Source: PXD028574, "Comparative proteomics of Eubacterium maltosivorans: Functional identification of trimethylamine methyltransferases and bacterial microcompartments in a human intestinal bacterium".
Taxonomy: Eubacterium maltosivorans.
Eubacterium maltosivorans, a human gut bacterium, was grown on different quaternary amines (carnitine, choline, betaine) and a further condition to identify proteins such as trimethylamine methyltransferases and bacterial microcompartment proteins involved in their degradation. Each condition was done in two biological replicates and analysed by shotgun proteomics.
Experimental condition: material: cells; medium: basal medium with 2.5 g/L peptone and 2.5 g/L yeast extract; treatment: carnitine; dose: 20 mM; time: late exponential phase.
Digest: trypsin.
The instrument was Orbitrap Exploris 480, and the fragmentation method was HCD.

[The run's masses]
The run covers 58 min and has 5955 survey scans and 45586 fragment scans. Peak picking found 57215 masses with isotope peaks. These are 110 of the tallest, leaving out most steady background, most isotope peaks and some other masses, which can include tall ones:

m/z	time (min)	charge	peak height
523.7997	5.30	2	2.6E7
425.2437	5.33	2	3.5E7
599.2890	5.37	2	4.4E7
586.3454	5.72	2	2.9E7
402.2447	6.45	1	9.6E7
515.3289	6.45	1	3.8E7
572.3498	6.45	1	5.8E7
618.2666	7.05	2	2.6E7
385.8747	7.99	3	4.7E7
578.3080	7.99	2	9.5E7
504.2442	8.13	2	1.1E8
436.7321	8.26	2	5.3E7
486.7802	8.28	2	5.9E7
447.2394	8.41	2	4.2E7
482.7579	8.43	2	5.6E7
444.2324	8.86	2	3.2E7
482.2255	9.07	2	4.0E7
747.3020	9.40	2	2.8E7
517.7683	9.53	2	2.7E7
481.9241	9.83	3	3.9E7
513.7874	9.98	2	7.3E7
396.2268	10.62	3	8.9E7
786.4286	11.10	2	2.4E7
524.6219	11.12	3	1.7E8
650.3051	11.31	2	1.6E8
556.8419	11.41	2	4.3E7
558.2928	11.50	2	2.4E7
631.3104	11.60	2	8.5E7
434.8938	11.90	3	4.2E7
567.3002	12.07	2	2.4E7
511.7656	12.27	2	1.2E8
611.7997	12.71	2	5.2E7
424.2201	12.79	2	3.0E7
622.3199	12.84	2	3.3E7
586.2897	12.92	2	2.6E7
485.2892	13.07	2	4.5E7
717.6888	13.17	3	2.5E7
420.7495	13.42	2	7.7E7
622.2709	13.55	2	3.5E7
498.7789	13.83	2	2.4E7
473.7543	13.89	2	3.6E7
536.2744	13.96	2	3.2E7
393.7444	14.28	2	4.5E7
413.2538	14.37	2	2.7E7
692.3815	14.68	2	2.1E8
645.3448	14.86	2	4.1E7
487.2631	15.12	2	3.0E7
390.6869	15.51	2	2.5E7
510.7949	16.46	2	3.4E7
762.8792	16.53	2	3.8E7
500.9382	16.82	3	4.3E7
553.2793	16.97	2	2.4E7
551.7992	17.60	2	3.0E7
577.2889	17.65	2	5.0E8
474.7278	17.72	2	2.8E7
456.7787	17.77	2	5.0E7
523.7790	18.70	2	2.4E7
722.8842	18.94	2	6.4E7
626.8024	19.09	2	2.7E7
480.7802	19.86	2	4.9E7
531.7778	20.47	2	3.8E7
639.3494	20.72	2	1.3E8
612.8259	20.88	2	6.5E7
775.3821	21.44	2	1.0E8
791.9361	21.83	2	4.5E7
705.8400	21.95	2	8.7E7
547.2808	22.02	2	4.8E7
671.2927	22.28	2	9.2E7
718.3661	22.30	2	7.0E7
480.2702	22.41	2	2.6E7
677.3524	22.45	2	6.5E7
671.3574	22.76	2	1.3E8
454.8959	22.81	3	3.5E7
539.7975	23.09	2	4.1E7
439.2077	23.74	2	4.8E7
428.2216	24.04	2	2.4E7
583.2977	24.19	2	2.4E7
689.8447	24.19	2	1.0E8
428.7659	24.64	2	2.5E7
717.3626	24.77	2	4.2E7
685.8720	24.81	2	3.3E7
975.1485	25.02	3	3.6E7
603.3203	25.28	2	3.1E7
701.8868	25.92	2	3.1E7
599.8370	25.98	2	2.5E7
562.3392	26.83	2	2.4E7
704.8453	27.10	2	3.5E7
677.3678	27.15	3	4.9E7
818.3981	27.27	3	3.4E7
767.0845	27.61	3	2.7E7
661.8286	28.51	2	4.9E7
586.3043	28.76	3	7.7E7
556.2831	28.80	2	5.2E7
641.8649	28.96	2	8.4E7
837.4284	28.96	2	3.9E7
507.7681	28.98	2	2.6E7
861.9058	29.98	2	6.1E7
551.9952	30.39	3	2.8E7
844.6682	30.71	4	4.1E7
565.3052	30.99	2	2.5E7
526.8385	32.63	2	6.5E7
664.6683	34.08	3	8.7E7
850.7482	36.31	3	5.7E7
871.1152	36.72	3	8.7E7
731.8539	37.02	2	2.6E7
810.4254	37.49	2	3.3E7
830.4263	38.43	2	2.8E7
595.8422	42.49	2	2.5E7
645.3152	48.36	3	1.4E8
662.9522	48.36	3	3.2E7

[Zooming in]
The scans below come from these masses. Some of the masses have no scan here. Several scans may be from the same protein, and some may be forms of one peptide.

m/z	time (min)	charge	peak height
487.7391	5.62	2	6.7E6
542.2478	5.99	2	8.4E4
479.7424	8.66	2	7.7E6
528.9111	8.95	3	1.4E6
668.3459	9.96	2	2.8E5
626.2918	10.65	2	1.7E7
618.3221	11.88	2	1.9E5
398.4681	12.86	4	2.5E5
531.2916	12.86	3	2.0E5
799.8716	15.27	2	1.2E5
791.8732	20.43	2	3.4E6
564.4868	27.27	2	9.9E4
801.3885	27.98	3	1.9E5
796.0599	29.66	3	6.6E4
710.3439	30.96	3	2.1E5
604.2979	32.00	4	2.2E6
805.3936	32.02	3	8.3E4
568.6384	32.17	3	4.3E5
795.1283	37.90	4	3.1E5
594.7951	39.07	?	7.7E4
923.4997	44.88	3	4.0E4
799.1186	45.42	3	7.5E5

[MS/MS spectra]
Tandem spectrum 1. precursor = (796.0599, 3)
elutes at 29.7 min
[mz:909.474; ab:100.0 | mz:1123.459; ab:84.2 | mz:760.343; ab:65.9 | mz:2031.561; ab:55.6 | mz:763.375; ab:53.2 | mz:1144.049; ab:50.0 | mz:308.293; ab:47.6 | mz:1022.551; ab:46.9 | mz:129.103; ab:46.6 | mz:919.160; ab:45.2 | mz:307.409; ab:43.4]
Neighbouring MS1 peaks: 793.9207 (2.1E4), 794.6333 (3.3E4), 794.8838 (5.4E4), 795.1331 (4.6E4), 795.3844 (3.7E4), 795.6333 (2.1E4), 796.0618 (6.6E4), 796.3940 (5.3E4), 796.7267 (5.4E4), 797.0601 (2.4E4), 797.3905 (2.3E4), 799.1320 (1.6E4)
Likeliest peptide: KNMDVDGYEAIQLAYGDVKEK
Reliability: about even
Source protein: Large ribosomal subunit protein uL3 (rplC, A0A4P9C888), if the peptide is right
Peak labels: 129.103 -> y1-H2O; 760.343 -> b7; 909.474 -> y8; 1022.551 -> y9; 1123.459 -> b10

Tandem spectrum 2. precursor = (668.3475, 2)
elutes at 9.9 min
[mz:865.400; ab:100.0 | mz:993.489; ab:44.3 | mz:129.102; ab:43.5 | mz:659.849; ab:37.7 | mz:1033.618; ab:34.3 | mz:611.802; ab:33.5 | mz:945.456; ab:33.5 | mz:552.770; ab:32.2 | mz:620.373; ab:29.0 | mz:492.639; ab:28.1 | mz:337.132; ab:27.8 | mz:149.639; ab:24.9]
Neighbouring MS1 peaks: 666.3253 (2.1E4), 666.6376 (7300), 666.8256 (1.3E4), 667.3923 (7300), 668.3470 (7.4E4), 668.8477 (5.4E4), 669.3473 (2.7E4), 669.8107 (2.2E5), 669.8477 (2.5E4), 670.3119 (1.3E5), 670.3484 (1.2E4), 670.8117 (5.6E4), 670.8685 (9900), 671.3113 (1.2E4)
Likeliest peptide: LTQKTEEDMIK
Reliability: highly likely
Source protein: DNA-directed RNA polymerase subunit alpha (rpoA, A0A4P9CA72)
Peak labels: 129.102 -> y1-H2O; 552.770 -> y9-NH3 2+; 611.802 -> y10 2+; 865.400 -> y7; 945.456 -> b8; 993.489 -> y8

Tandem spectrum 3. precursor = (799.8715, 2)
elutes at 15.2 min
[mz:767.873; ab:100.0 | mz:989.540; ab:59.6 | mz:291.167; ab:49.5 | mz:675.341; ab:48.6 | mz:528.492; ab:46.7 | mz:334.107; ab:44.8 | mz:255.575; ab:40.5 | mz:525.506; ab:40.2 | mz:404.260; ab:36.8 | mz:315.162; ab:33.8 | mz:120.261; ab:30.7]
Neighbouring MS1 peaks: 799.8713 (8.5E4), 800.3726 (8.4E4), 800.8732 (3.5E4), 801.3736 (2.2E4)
Likeliest peptide: ADM(ox)FEAGDKVDISGK
Reliability: about even
Source protein: Large ribosomal subunit protein uL3 (rplC, A0A4P9C888), if the peptide is right
Peak labels: 291.167 -> y3; 334.107 -> b3; 767.873 -> prec-CH4SO 2+; 989.540 -> y10

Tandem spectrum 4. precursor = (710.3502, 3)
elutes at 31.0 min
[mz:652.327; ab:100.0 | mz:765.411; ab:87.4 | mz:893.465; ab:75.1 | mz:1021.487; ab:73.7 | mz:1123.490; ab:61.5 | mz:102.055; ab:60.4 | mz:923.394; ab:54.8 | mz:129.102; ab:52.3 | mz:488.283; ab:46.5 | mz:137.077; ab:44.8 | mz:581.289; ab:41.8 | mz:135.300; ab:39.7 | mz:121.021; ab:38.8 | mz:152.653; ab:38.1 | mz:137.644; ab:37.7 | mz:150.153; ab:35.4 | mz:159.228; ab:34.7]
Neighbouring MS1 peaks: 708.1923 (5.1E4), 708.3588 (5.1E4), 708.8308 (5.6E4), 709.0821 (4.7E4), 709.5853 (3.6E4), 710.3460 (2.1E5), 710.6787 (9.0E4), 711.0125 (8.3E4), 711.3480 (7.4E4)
Likeliest peptide: KNMDVDGYEAIQLAYGDVK
Reliability: highly likely
Source protein: Large ribosomal subunit protein uL3 (rplC, A0A4P9C888)
Peak labels: 102.055 -> Imm-E; 129.102 -> y1-H2O; 581.289 -> y5; 652.327 -> y6; 765.411 -> y7; 893.465 -> y8; 923.394 -> b8; 1123.490 -> b10

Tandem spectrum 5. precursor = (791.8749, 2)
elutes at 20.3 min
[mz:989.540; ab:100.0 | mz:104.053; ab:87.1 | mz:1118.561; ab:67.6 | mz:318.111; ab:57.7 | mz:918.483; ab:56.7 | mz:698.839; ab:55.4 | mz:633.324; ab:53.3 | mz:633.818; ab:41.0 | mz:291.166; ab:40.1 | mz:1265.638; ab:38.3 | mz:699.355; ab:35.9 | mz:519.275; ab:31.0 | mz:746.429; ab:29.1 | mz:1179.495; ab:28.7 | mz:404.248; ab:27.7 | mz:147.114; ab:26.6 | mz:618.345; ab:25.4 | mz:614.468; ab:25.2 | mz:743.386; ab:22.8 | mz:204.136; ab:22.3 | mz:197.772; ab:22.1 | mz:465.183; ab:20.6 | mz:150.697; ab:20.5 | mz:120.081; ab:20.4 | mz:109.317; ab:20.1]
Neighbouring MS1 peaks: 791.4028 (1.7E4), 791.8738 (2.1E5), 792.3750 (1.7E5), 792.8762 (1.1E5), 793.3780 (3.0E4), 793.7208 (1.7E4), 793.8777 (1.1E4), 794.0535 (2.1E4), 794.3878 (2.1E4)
Likeliest peptide: ADMFEAGDKVDISGK
Reliability: almost certain
Source protein: Large ribosomal subunit protein uL3 (rplC, A0A4P9C888)
Peak labels: 104.053 -> Imm-M; 120.081 -> Imm-F; 147.114 -> y1; 204.136 -> y2; 291.166 -> y3; 318.111 -> b3; 404.248 -> y4; 465.183 -> b4; 519.275 -> y5; 618.345 -> y6; 633.324 -> y12 2+; 698.839 -> y13 2+; 746.429 -> y7; 918.483 -> y9; 989.540 -> y10; 1118.561 -> y11; 1179.495 -> b11; 1265.638 -> y12

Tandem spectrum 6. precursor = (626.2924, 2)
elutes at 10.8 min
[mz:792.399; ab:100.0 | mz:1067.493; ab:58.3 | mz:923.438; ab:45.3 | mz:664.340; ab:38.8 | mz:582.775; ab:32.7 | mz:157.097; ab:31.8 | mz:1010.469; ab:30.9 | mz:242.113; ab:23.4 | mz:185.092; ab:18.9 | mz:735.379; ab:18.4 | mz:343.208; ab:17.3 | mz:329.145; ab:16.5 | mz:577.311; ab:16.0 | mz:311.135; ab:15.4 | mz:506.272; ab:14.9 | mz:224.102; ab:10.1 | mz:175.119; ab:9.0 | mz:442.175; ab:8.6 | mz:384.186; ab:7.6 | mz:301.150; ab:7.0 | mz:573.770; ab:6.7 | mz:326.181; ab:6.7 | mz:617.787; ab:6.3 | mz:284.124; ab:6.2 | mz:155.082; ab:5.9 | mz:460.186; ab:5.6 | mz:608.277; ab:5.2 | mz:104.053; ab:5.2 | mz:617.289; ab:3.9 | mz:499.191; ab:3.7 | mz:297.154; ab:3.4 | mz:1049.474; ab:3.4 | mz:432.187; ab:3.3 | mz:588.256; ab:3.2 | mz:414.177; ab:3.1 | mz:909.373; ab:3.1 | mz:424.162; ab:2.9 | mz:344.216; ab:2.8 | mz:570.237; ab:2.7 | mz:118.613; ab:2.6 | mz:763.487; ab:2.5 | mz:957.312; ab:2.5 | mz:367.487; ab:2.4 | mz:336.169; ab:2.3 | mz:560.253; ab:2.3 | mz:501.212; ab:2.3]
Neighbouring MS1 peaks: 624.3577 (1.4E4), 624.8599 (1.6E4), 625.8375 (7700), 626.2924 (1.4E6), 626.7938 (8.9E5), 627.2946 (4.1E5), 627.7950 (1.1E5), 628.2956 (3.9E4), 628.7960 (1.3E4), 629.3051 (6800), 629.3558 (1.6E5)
Likeliest peptide: SPGSMGASAYPAR
Reliability: almost certain
Source protein: Large ribosomal subunit protein uL3 (rplC, A0A4P9C888)
Peak labels: 104.053 -> Imm-M; 155.082 -> internal PG; 157.097 -> a2; 175.119 -> y1; 185.092 -> b2; 224.102 -> b3-H2O; 242.113 -> b3; 301.150 -> a4; 311.135 -> b4-H2O; 326.181 -> y3-NH3; 329.145 -> b4; 343.208 -> y3; 432.187 -> a5; 442.175 -> b5-H2O; 460.186 -> b5; 499.191 -> b6-H2O; 501.212 -> internal PGSMGA; 506.272 -> y4; 570.237 -> b7-H2O; 573.770 -> y12-H2O 2+; 577.311 -> y5; 582.775 -> y12 2+; 617.289 -> prec-H2O 2+; 664.340 -> y6; 735.379 -> y7; 792.399 -> y8; 909.373 -> b10; 923.438 -> y9; 1010.469 -> y10; 1049.474 -> y11-H2O; 1067.493 -> y11

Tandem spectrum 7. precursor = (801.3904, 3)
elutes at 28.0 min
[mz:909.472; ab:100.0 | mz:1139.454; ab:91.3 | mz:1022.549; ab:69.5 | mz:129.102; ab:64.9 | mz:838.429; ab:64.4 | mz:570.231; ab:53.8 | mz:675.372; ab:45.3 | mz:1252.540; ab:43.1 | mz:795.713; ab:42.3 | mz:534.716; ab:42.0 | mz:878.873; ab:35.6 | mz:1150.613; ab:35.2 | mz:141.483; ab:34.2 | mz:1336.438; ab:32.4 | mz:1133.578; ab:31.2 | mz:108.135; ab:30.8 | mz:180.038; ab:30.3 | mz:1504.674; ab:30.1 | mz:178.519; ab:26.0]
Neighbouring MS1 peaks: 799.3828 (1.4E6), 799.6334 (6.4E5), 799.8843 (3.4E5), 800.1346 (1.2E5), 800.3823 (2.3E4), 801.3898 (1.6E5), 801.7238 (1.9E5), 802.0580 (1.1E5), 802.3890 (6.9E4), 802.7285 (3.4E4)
Likeliest peptide: KNM(ox)DVDGYEAIQLAYGDVKEK
Reliability: highly likely
Source protein: Large ribosomal subunit protein uL3 (rplC, A0A4P9C888)
Peak labels: 129.102 -> y1-H2O; 534.716 -> b9 2+; 570.231 -> b10 2+; 675.372 -> y6; 795.713 -> prec-NH3 3+; 838.429 -> y7; 909.472 -> y8; 1022.549 -> y9; 1133.578 -> y10-NH3; 1139.454 -> b10; 1150.613 -> y10; 1252.540 -> b11

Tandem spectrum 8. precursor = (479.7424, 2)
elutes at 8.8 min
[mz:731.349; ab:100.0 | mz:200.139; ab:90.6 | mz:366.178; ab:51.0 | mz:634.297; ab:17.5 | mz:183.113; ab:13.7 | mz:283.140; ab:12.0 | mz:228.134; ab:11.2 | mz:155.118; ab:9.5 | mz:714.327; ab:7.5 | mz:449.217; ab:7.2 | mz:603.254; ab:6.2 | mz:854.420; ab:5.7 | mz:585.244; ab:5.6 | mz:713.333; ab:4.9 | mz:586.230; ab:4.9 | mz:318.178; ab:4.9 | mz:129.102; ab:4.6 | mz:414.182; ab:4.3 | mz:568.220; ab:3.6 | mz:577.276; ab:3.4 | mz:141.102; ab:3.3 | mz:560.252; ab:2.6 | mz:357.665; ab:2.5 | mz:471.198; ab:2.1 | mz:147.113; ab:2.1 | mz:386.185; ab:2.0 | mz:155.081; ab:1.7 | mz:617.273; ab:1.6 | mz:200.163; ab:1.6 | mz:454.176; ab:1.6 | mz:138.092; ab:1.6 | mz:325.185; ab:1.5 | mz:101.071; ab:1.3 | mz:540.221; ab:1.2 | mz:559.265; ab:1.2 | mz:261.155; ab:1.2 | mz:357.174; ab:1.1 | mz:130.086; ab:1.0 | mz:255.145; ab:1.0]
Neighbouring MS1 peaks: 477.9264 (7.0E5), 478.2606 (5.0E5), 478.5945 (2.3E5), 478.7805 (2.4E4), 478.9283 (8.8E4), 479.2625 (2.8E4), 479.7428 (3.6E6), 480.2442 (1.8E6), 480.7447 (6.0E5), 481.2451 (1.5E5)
Likeliest peptide: NLPGQMGNK
Reliability: almost certain
Source protein: Large ribosomal subunit protein uL3 (rplC, A0A4P9C888)
Peak labels: 101.071 -> Imm-Q; 129.102 -> y1-H2O; 130.086 -> y1-NH3; 147.113 -> y1; 155.081 -> internal PG; 200.139 -> a2; 228.134 -> b2; 261.155 -> y2; 283.140 -> internal PGQ; 318.178 -> y3; 325.185 -> b3; 357.665 -> y7-NH3 2+; 366.178 -> y7 2+; 414.182 -> internal PGQM; 449.217 -> y4; 471.198 -> internal PGQMG; 560.252 -> y5-NH3; 577.276 -> y5; 585.244 -> internal PGQMGN; 617.273 -> y6-NH3; 634.297 -> y6; 714.327 -> y7-NH3; 731.349 -> y7

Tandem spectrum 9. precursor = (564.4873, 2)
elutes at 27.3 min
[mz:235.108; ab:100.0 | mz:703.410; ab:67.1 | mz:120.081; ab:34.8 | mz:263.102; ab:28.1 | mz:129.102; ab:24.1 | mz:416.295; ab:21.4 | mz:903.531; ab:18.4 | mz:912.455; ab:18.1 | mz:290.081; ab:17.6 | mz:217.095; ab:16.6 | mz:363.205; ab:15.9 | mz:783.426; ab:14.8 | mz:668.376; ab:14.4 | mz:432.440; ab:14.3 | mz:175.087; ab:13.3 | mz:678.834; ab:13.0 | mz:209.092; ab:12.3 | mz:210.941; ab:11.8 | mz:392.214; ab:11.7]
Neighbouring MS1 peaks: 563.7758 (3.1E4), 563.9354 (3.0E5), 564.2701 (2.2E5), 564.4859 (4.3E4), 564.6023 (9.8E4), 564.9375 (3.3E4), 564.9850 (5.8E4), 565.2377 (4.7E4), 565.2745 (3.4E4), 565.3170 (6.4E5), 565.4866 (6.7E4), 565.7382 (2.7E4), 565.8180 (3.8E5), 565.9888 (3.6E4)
Likeliest peptide: no peptide assigned

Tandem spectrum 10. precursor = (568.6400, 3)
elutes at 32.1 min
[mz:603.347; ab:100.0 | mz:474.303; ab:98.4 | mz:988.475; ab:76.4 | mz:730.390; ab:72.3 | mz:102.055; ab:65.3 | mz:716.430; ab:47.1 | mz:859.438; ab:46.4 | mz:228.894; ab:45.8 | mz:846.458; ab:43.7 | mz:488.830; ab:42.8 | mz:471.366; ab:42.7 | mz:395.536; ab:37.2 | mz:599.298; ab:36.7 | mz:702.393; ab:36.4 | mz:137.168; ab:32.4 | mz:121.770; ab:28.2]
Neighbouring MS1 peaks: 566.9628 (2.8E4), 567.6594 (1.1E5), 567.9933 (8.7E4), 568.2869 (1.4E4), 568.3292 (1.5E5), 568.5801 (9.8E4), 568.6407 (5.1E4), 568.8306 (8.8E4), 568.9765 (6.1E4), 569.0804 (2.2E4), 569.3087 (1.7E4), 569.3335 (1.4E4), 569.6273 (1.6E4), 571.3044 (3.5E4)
Likeliest peptide: IREMSIEELELSVR
Reliability: highly likely
Source protein: DNA-directed RNA polymerase subunit alpha (rpoA, A0A4P9CA72)
Peak labels: 102.055 -> Imm-E; 474.303 -> y4; 599.298 -> b5-H2O; 603.347 -> y5; 702.393 -> a6; 716.430 -> y6; 730.390 -> b6; 859.438 -> b7; 988.475 -> b8

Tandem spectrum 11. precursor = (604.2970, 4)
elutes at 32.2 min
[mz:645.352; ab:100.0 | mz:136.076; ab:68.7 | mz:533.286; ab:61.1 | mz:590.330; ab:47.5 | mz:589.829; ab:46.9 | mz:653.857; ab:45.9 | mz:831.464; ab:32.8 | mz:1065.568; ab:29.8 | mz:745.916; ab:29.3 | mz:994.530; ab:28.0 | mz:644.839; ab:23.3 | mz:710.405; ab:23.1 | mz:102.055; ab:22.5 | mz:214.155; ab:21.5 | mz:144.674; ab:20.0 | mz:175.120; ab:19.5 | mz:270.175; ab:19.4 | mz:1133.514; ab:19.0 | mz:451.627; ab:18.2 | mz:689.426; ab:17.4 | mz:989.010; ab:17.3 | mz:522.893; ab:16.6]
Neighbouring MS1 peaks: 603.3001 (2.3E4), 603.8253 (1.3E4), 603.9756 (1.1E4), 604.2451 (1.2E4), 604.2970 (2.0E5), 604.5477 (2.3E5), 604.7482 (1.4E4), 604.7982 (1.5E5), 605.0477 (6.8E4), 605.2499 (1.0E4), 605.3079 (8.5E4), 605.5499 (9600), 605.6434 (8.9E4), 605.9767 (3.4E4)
Likeliest peptide: NMDVDGYEAIQLAYGDVKEKR
Reliability: highly likely
Source protein: Large ribosomal subunit protein uL3 (rplC, A0A4P9C888)
Peak labels: 102.055 -> Imm-E; 136.076 -> Imm-Y; 175.120 -> y1; 533.286 -> y9 2+; 589.829 -> y10 2+; 590.330 -> y10 2+ 13C; 645.352 -> y11-NH3 2+; 653.857 -> y11 2+; 710.405 -> y12 2+; 745.916 -> y13 2+; 831.464 -> y7; 994.530 -> y8; 1065.568 -> y9

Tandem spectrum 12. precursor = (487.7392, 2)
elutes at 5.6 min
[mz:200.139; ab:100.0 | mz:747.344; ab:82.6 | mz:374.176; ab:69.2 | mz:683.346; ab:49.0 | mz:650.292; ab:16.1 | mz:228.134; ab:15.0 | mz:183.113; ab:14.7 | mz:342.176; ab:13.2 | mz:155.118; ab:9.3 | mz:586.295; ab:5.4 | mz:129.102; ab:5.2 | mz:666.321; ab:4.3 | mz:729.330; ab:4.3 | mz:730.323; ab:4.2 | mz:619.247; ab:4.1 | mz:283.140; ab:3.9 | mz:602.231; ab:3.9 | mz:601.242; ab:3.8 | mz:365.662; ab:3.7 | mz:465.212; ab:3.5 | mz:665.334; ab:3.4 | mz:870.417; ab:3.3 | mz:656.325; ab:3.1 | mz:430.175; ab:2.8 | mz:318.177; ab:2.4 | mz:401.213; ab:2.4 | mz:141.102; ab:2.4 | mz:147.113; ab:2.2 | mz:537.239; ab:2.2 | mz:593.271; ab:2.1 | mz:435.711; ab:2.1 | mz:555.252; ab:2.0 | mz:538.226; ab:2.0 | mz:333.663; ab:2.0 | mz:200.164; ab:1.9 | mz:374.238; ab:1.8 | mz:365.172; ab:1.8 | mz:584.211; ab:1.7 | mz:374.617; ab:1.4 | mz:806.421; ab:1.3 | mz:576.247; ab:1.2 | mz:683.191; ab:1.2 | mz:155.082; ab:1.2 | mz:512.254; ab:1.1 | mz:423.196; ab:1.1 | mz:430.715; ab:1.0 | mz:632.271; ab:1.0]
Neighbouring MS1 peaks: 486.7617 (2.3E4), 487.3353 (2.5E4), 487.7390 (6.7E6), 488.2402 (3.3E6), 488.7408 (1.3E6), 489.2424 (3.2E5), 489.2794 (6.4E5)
Against scan 8, this peptide measures about 15.99 Da heavier. Shared peaks include scan 8's b2, y1 and y3. Moved by the same mass, divided by the ion's charge: that scan's y4 to 465.212, y5 to 593.271, y6 to 650.292, y7 to 747.344, y7 2+ to 374.176.
Likeliest peptide: NLPGQM(ox)GNK
Reliability: almost certain
Source protein: Large ribosomal subunit protein uL3 (rplC, A0A4P9C888)
Peak labels: 129.102 -> y1-H2O; 147.113 -> y1; 155.082 -> internal PG; 200.139 -> a2; 228.134 -> b2; 283.140 -> internal PGQ; 318.177 -> y3; 342.176 -> y7-CH4SO 2+; 365.662 -> y7-NH3 2+; 374.176 -> y7 2+; 401.213 -> y4-CH4SO; 430.175 -> internal PGQM(ox); 430.715 -> y8 2+; 465.212 -> y4; 576.247 -> y5-NH3; 586.295 -> y6-CH4SO; 593.271 -> y5; 601.242 -> internal PGQM(ox)GN; 650.292 -> y6; 683.346 -> y7-CH4SO; 730.323 -> y7-NH3; 747.344 -> y7

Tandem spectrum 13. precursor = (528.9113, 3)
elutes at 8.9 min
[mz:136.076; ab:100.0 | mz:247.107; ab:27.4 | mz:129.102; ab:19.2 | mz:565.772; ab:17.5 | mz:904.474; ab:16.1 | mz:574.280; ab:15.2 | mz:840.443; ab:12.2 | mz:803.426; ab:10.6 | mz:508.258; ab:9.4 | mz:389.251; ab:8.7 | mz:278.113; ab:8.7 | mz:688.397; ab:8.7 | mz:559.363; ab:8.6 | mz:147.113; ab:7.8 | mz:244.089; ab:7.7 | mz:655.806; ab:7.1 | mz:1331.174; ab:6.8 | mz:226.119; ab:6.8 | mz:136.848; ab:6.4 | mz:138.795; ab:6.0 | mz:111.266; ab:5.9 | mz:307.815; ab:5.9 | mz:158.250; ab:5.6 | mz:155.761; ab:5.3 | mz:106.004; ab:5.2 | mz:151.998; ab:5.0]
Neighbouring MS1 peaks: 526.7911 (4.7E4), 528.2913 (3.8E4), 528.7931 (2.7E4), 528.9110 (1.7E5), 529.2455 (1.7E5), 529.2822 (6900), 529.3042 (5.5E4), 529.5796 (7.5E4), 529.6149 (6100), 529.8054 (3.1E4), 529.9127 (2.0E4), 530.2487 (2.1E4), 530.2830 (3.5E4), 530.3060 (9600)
Likeliest peptide: not identified

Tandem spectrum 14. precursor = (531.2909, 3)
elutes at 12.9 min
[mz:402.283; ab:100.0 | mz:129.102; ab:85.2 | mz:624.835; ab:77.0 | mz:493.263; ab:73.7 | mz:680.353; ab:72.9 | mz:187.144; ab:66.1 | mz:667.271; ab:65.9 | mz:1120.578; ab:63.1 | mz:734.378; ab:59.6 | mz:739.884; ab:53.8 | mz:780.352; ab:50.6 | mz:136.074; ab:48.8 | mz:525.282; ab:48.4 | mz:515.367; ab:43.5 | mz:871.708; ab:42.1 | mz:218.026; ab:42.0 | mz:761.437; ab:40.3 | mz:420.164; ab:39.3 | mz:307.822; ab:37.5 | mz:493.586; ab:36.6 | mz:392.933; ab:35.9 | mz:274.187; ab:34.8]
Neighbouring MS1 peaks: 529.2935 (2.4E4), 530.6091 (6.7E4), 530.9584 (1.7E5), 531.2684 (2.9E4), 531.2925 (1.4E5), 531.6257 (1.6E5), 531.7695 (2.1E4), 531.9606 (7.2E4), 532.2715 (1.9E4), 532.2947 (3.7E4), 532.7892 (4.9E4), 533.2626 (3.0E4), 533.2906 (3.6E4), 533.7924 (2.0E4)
Likeliest peptide: LTQKTEEDMIKVR with an M+1 precursor
Reliability: almost certain
Source protein: DNA-directed RNA polymerase subunit alpha (rpoA, A0A4P9CA72)
Peak labels: 187.144 -> a2; 274.187 -> y2; 402.283 -> y3; 493.263 -> y12 3+; 515.367 -> y4; 525.282 -> prec-NH3 3+; 624.835 -> y10 2+; 680.353 -> y11-NH3 2+; 761.437 -> y6; 1120.578 -> y9

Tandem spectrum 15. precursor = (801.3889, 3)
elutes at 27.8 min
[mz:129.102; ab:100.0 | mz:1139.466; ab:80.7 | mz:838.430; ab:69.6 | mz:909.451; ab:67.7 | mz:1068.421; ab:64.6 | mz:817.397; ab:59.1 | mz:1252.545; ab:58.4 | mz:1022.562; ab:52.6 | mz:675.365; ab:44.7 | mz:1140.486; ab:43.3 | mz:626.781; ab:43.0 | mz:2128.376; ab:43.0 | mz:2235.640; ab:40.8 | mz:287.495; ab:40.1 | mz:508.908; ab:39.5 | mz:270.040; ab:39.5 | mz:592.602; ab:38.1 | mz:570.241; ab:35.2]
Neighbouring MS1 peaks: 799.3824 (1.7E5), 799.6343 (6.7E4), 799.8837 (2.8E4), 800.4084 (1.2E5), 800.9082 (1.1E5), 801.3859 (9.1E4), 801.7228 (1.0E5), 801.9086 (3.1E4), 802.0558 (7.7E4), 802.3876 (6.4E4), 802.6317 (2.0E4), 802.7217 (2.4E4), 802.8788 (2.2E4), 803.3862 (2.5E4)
The same precursor as scan 7 and at about the same time. The peaks in common include that scan's b10, b10 2+, b11, y6, y7, y8 and y9.
Likeliest peptide: KNM(ox)DVDGYEAIQLAYGDVKEK
Reliability: highly likely
Source protein: Large ribosomal subunit protein uL3 (rplC, A0A4P9C888)
Peak labels: 129.102 -> y1-H2O; 570.241 -> b10 2+; 626.781 -> b11 2+; 675.365 -> y6; 838.430 -> y7; 909.451 -> y8; 1022.562 -> y9; 1068.421 -> b9; 1139.466 -> b10; 1252.545 -> b11

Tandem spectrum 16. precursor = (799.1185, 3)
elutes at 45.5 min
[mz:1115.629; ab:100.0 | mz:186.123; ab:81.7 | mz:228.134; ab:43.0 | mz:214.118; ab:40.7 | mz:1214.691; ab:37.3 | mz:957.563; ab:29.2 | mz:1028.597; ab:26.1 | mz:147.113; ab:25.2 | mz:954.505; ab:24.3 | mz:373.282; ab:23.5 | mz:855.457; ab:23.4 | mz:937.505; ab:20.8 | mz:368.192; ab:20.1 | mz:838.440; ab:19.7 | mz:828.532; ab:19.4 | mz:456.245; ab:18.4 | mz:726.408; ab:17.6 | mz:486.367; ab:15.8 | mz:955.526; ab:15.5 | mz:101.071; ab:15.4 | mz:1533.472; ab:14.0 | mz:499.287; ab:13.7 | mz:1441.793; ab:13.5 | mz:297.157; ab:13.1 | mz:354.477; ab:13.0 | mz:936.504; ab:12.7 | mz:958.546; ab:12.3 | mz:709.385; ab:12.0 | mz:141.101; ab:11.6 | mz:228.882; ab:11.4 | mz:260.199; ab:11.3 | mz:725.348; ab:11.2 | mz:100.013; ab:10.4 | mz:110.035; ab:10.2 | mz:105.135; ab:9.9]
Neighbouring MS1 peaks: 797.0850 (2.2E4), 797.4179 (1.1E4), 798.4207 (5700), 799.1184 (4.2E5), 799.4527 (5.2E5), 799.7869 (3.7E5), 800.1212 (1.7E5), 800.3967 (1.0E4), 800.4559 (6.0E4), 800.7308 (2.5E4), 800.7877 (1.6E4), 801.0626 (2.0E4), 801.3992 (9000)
Likeliest peptide: NVTALNLEVVQVSAEDNILLIK
Reliability: almost certain
Source protein: Large ribosomal subunit protein uL3 (rplC, A0A4P9C888)
Peak labels: 101.071 -> Imm-Q; 147.113 -> y1; 186.123 -> a2; 214.118 -> b2; 228.134 -> internal LN; 260.199 -> y2; 297.157 -> b3-H2O; 368.192 -> b4-H2O; 373.282 -> y3; 456.245 -> internal NLEV; 486.367 -> y4; 499.287 -> b5; 709.385 -> b7-NH3; 726.408 -> b7; 838.440 -> b8-NH3; 855.457 -> b8; 936.504 -> b9-H2O; 937.505 -> b9-NH3; 957.563 -> y8; 1028.597 -> y9; 1115.629 -> y10; 1214.691 -> y11

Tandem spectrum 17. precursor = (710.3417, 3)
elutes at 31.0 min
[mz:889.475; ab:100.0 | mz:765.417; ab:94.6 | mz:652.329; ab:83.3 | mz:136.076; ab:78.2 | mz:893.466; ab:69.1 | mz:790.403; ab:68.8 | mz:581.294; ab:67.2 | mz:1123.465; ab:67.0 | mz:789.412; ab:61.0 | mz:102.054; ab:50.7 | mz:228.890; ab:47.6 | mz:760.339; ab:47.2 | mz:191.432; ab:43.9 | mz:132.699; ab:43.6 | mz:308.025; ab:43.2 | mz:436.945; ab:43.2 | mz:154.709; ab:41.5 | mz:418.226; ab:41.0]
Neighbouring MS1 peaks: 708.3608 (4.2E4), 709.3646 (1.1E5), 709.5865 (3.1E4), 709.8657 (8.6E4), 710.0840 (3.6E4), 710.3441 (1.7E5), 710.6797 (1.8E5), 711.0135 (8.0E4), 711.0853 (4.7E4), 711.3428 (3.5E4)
Same precursor as scan 4 and at about the same time. The peaks in common include that scan's b10, y5, y6, y7 and y8.
Likeliest peptide: KNMDVDGYEAIQLAYGDVK
Reliability: highly likely
Source protein: Large ribosomal subunit protein uL3 (rplC, A0A4P9C888)
Peak labels: 102.054 -> Imm-E; 136.076 -> Imm-Y; 418.226 -> y4; 581.294 -> y5; 652.329 -> y6; 760.339 -> b7; 765.417 -> y7; 893.466 -> y8; 1123.465 -> b10

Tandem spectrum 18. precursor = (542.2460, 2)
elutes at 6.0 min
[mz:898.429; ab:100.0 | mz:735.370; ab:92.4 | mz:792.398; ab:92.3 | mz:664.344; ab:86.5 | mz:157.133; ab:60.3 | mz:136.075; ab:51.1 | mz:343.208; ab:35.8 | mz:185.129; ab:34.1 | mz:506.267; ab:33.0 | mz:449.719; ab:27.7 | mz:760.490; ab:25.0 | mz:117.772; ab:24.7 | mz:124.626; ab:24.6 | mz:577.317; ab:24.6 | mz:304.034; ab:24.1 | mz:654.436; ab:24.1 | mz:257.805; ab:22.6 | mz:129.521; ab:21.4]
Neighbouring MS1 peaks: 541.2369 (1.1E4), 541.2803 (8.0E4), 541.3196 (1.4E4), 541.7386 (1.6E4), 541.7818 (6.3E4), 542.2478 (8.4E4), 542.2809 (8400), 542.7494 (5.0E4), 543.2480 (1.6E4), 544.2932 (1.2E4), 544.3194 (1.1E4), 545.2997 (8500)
Relative to scan 6, this peptide measures about 168.09 Da lighter. Recurring here: scan 6's y3, y4, y5, y6, y7 and y8.
Likeliest peptide: GSM(ox)GASAYPAR
Reliability: almost certain
Source protein: Large ribosomal subunit protein uL3 (rplC, A0A4P9C888)
Peak labels: 136.075 -> Imm-Y; 343.208 -> y3; 506.267 -> y4; 577.317 -> y5; 664.344 -> y6; 735.370 -> y7; 792.398 -> y8

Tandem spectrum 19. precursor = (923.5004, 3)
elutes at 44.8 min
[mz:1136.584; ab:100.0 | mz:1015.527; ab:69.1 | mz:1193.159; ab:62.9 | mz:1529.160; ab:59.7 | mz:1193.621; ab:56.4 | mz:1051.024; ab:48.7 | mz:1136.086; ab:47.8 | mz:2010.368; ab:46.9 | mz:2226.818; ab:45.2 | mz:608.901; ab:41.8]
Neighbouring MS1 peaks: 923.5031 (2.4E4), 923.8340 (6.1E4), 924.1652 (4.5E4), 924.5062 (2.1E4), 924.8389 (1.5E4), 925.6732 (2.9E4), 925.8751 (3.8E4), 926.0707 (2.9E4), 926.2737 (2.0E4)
Likeliest peptide: TIGILGLAPDFGTDDLREAPSLDIIR
Reliability: about even
Source protein: UDP-glucose 6-dehydrogenase (CPZ25_010915, A0A4V1GM26), if the peptide is right
Peak labels: 1015.527 -> y18 2+; 1051.024 -> y19 2+; 1136.086 -> y21 2+; 1136.584 -> y21 2+ 13C

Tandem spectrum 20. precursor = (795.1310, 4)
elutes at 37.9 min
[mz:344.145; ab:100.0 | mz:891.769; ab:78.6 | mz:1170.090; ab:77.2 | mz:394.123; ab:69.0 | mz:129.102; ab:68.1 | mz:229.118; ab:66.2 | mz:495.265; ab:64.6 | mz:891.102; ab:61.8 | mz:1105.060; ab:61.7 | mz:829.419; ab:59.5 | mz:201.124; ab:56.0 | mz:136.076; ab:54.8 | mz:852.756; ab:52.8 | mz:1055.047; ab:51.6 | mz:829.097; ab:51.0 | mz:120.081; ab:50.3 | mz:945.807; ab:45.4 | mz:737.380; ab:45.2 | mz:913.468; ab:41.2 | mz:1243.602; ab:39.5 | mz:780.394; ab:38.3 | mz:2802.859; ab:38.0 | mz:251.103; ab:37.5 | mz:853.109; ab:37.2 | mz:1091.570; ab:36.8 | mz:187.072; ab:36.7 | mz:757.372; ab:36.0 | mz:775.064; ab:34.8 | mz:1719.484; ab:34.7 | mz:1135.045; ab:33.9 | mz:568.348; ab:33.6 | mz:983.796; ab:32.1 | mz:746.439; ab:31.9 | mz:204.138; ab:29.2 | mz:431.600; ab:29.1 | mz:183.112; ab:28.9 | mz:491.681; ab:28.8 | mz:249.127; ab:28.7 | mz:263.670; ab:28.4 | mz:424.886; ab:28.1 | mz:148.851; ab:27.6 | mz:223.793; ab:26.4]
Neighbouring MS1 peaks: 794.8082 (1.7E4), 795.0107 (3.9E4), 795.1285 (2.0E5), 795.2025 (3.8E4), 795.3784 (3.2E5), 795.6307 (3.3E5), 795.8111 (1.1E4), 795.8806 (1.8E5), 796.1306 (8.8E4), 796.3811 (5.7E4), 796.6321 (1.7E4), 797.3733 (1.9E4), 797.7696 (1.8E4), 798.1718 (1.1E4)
Likeliest peptide: LDDYDAFETGQVIKADMFEAGDKVDISGK
Reliability: highly likely
Source protein: Large ribosomal subunit protein uL3 (rplC, A0A4P9C888)
Peak labels: 120.081 -> Imm-F; 129.102 -> y1-H2O; 136.076 -> Imm-Y; 201.124 -> a2; 204.138 -> y2; 229.118 -> b2; 344.145 -> b3; 394.123 -> internal DDY; 495.265 -> y10 2+; 746.439 -> y7; 852.756 -> y24 3+; 891.102 -> y25 3+; 983.796 -> y27 3+; 1105.060 -> y21 2+

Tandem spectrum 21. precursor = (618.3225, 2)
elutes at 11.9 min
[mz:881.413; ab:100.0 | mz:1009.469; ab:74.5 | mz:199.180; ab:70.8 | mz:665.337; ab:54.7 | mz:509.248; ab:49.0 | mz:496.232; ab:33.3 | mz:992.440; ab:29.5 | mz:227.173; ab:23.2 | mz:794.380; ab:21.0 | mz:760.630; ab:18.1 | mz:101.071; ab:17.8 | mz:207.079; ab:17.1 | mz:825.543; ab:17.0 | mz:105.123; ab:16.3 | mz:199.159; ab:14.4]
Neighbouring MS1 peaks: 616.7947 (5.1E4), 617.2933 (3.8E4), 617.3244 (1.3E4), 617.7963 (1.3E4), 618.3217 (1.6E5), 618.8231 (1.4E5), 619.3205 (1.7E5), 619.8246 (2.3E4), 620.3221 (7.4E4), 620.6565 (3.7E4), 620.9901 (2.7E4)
Likeliest peptide: LIQSEGVGYNR
Reliability: almost certain
Source protein: GyaR protein (CPZ25_000475, A0A4P9C3D0)
Peak labels: 101.071 -> Imm-Q; 199.180 -> a2; 227.173 -> b2; 496.232 -> y9-H2O 2+; 509.248 -> y4; 665.337 -> y6; 794.380 -> y7; 881.413 -> y8; 992.440 -> y9-NH3; 1009.469 -> y9

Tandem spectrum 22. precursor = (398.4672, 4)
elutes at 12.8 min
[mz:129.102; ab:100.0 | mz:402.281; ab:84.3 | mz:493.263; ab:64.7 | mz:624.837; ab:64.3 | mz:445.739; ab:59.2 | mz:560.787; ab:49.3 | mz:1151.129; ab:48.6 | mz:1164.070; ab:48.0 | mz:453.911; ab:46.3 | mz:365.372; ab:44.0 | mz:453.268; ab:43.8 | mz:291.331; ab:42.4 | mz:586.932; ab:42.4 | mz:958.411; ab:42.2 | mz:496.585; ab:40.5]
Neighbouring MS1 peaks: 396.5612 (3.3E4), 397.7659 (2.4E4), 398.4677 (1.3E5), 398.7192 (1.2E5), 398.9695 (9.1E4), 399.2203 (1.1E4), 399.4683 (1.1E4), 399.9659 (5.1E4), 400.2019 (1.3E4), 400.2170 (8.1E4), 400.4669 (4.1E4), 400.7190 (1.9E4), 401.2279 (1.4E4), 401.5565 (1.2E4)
Likeliest peptide: LTQKTEEDMIKVR
Reliability: highly likely
Source protein: DNA-directed RNA polymerase subunit alpha (rpoA, A0A4P9CA72)
Peak labels: 402.281 -> y3; 445.739 -> y7 2+; 493.263 -> y12 3+; 560.787 -> y9 2+; 624.837 -> y10 2+

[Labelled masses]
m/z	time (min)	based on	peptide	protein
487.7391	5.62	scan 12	NLPGQM(ox)GNK	rplC
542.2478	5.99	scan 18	GSM(ox)GASAYPAR	rplC
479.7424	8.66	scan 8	NLPGQMGNK	rplC
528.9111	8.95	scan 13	unknown	-
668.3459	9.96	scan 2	LTQKTEEDMIK	rpoA
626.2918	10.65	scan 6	SPGSMGASAYPAR	rplC
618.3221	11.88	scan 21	LIQSEGVGYNR	GyaR protein (A0A4P9C3D0)
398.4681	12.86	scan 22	LTQKTEEDMIKVR	rpoA
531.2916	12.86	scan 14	LTQKTEEDMIKVR with an M+1 precursor	rpoA
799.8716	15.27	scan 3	ADM(ox)FEAGDKVDISGK (uncertain)	rplC, if the peptide is right
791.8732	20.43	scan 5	ADMFEAGDKVDISGK	rplC
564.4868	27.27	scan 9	unknown	-
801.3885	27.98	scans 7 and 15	KNM(ox)DVDGYEAIQLAYGDVKEK	rplC
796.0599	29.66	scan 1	KNMDVDGYEAIQLAYGDVKEK (uncertain)	rplC, if the peptide is right
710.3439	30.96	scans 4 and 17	KNMDVDGYEAIQLAYGDVK	rplC
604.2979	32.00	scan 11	NMDVDGYEAIQLAYGDVKEKR	rplC
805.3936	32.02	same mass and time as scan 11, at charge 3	NMDVDGYEAIQLAYGDVKEKR	rplC
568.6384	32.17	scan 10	IREMSIEELELSVR	rpoA
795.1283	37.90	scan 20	LDDYDAFETGQVIKADMFEAGDKVDISGK	rplC
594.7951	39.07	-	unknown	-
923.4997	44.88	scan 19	TIGILGLAPDFGTDDLREAPSLDIIR (uncertain)	UDP-glucose 6-dehydrogenase (A0A4V1GM26), if the peptide is right
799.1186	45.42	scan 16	NVTALNLEVVQVSAEDNILLIK	rplC

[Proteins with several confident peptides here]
- Scans 2, 10, 14 and 22: 3 peptides of DNA-directed RNA polymerase subunit alpha (rpoA, A0A4P9CA72). These scans cover residues 248-261 and 277-289 of its 319 residues.
- Scans 4, 5, 6, 7, 8, 11, 12, 15, 16, 17, 18 and 20: 9 peptides of Large ribosomal subunit protein uL3 (rplC, A0A4P9C888). These scans cover residues 39-60, 85-113, 142-154 and 160-190 of its 209 residues. Scans 1 and 3 may belong here too.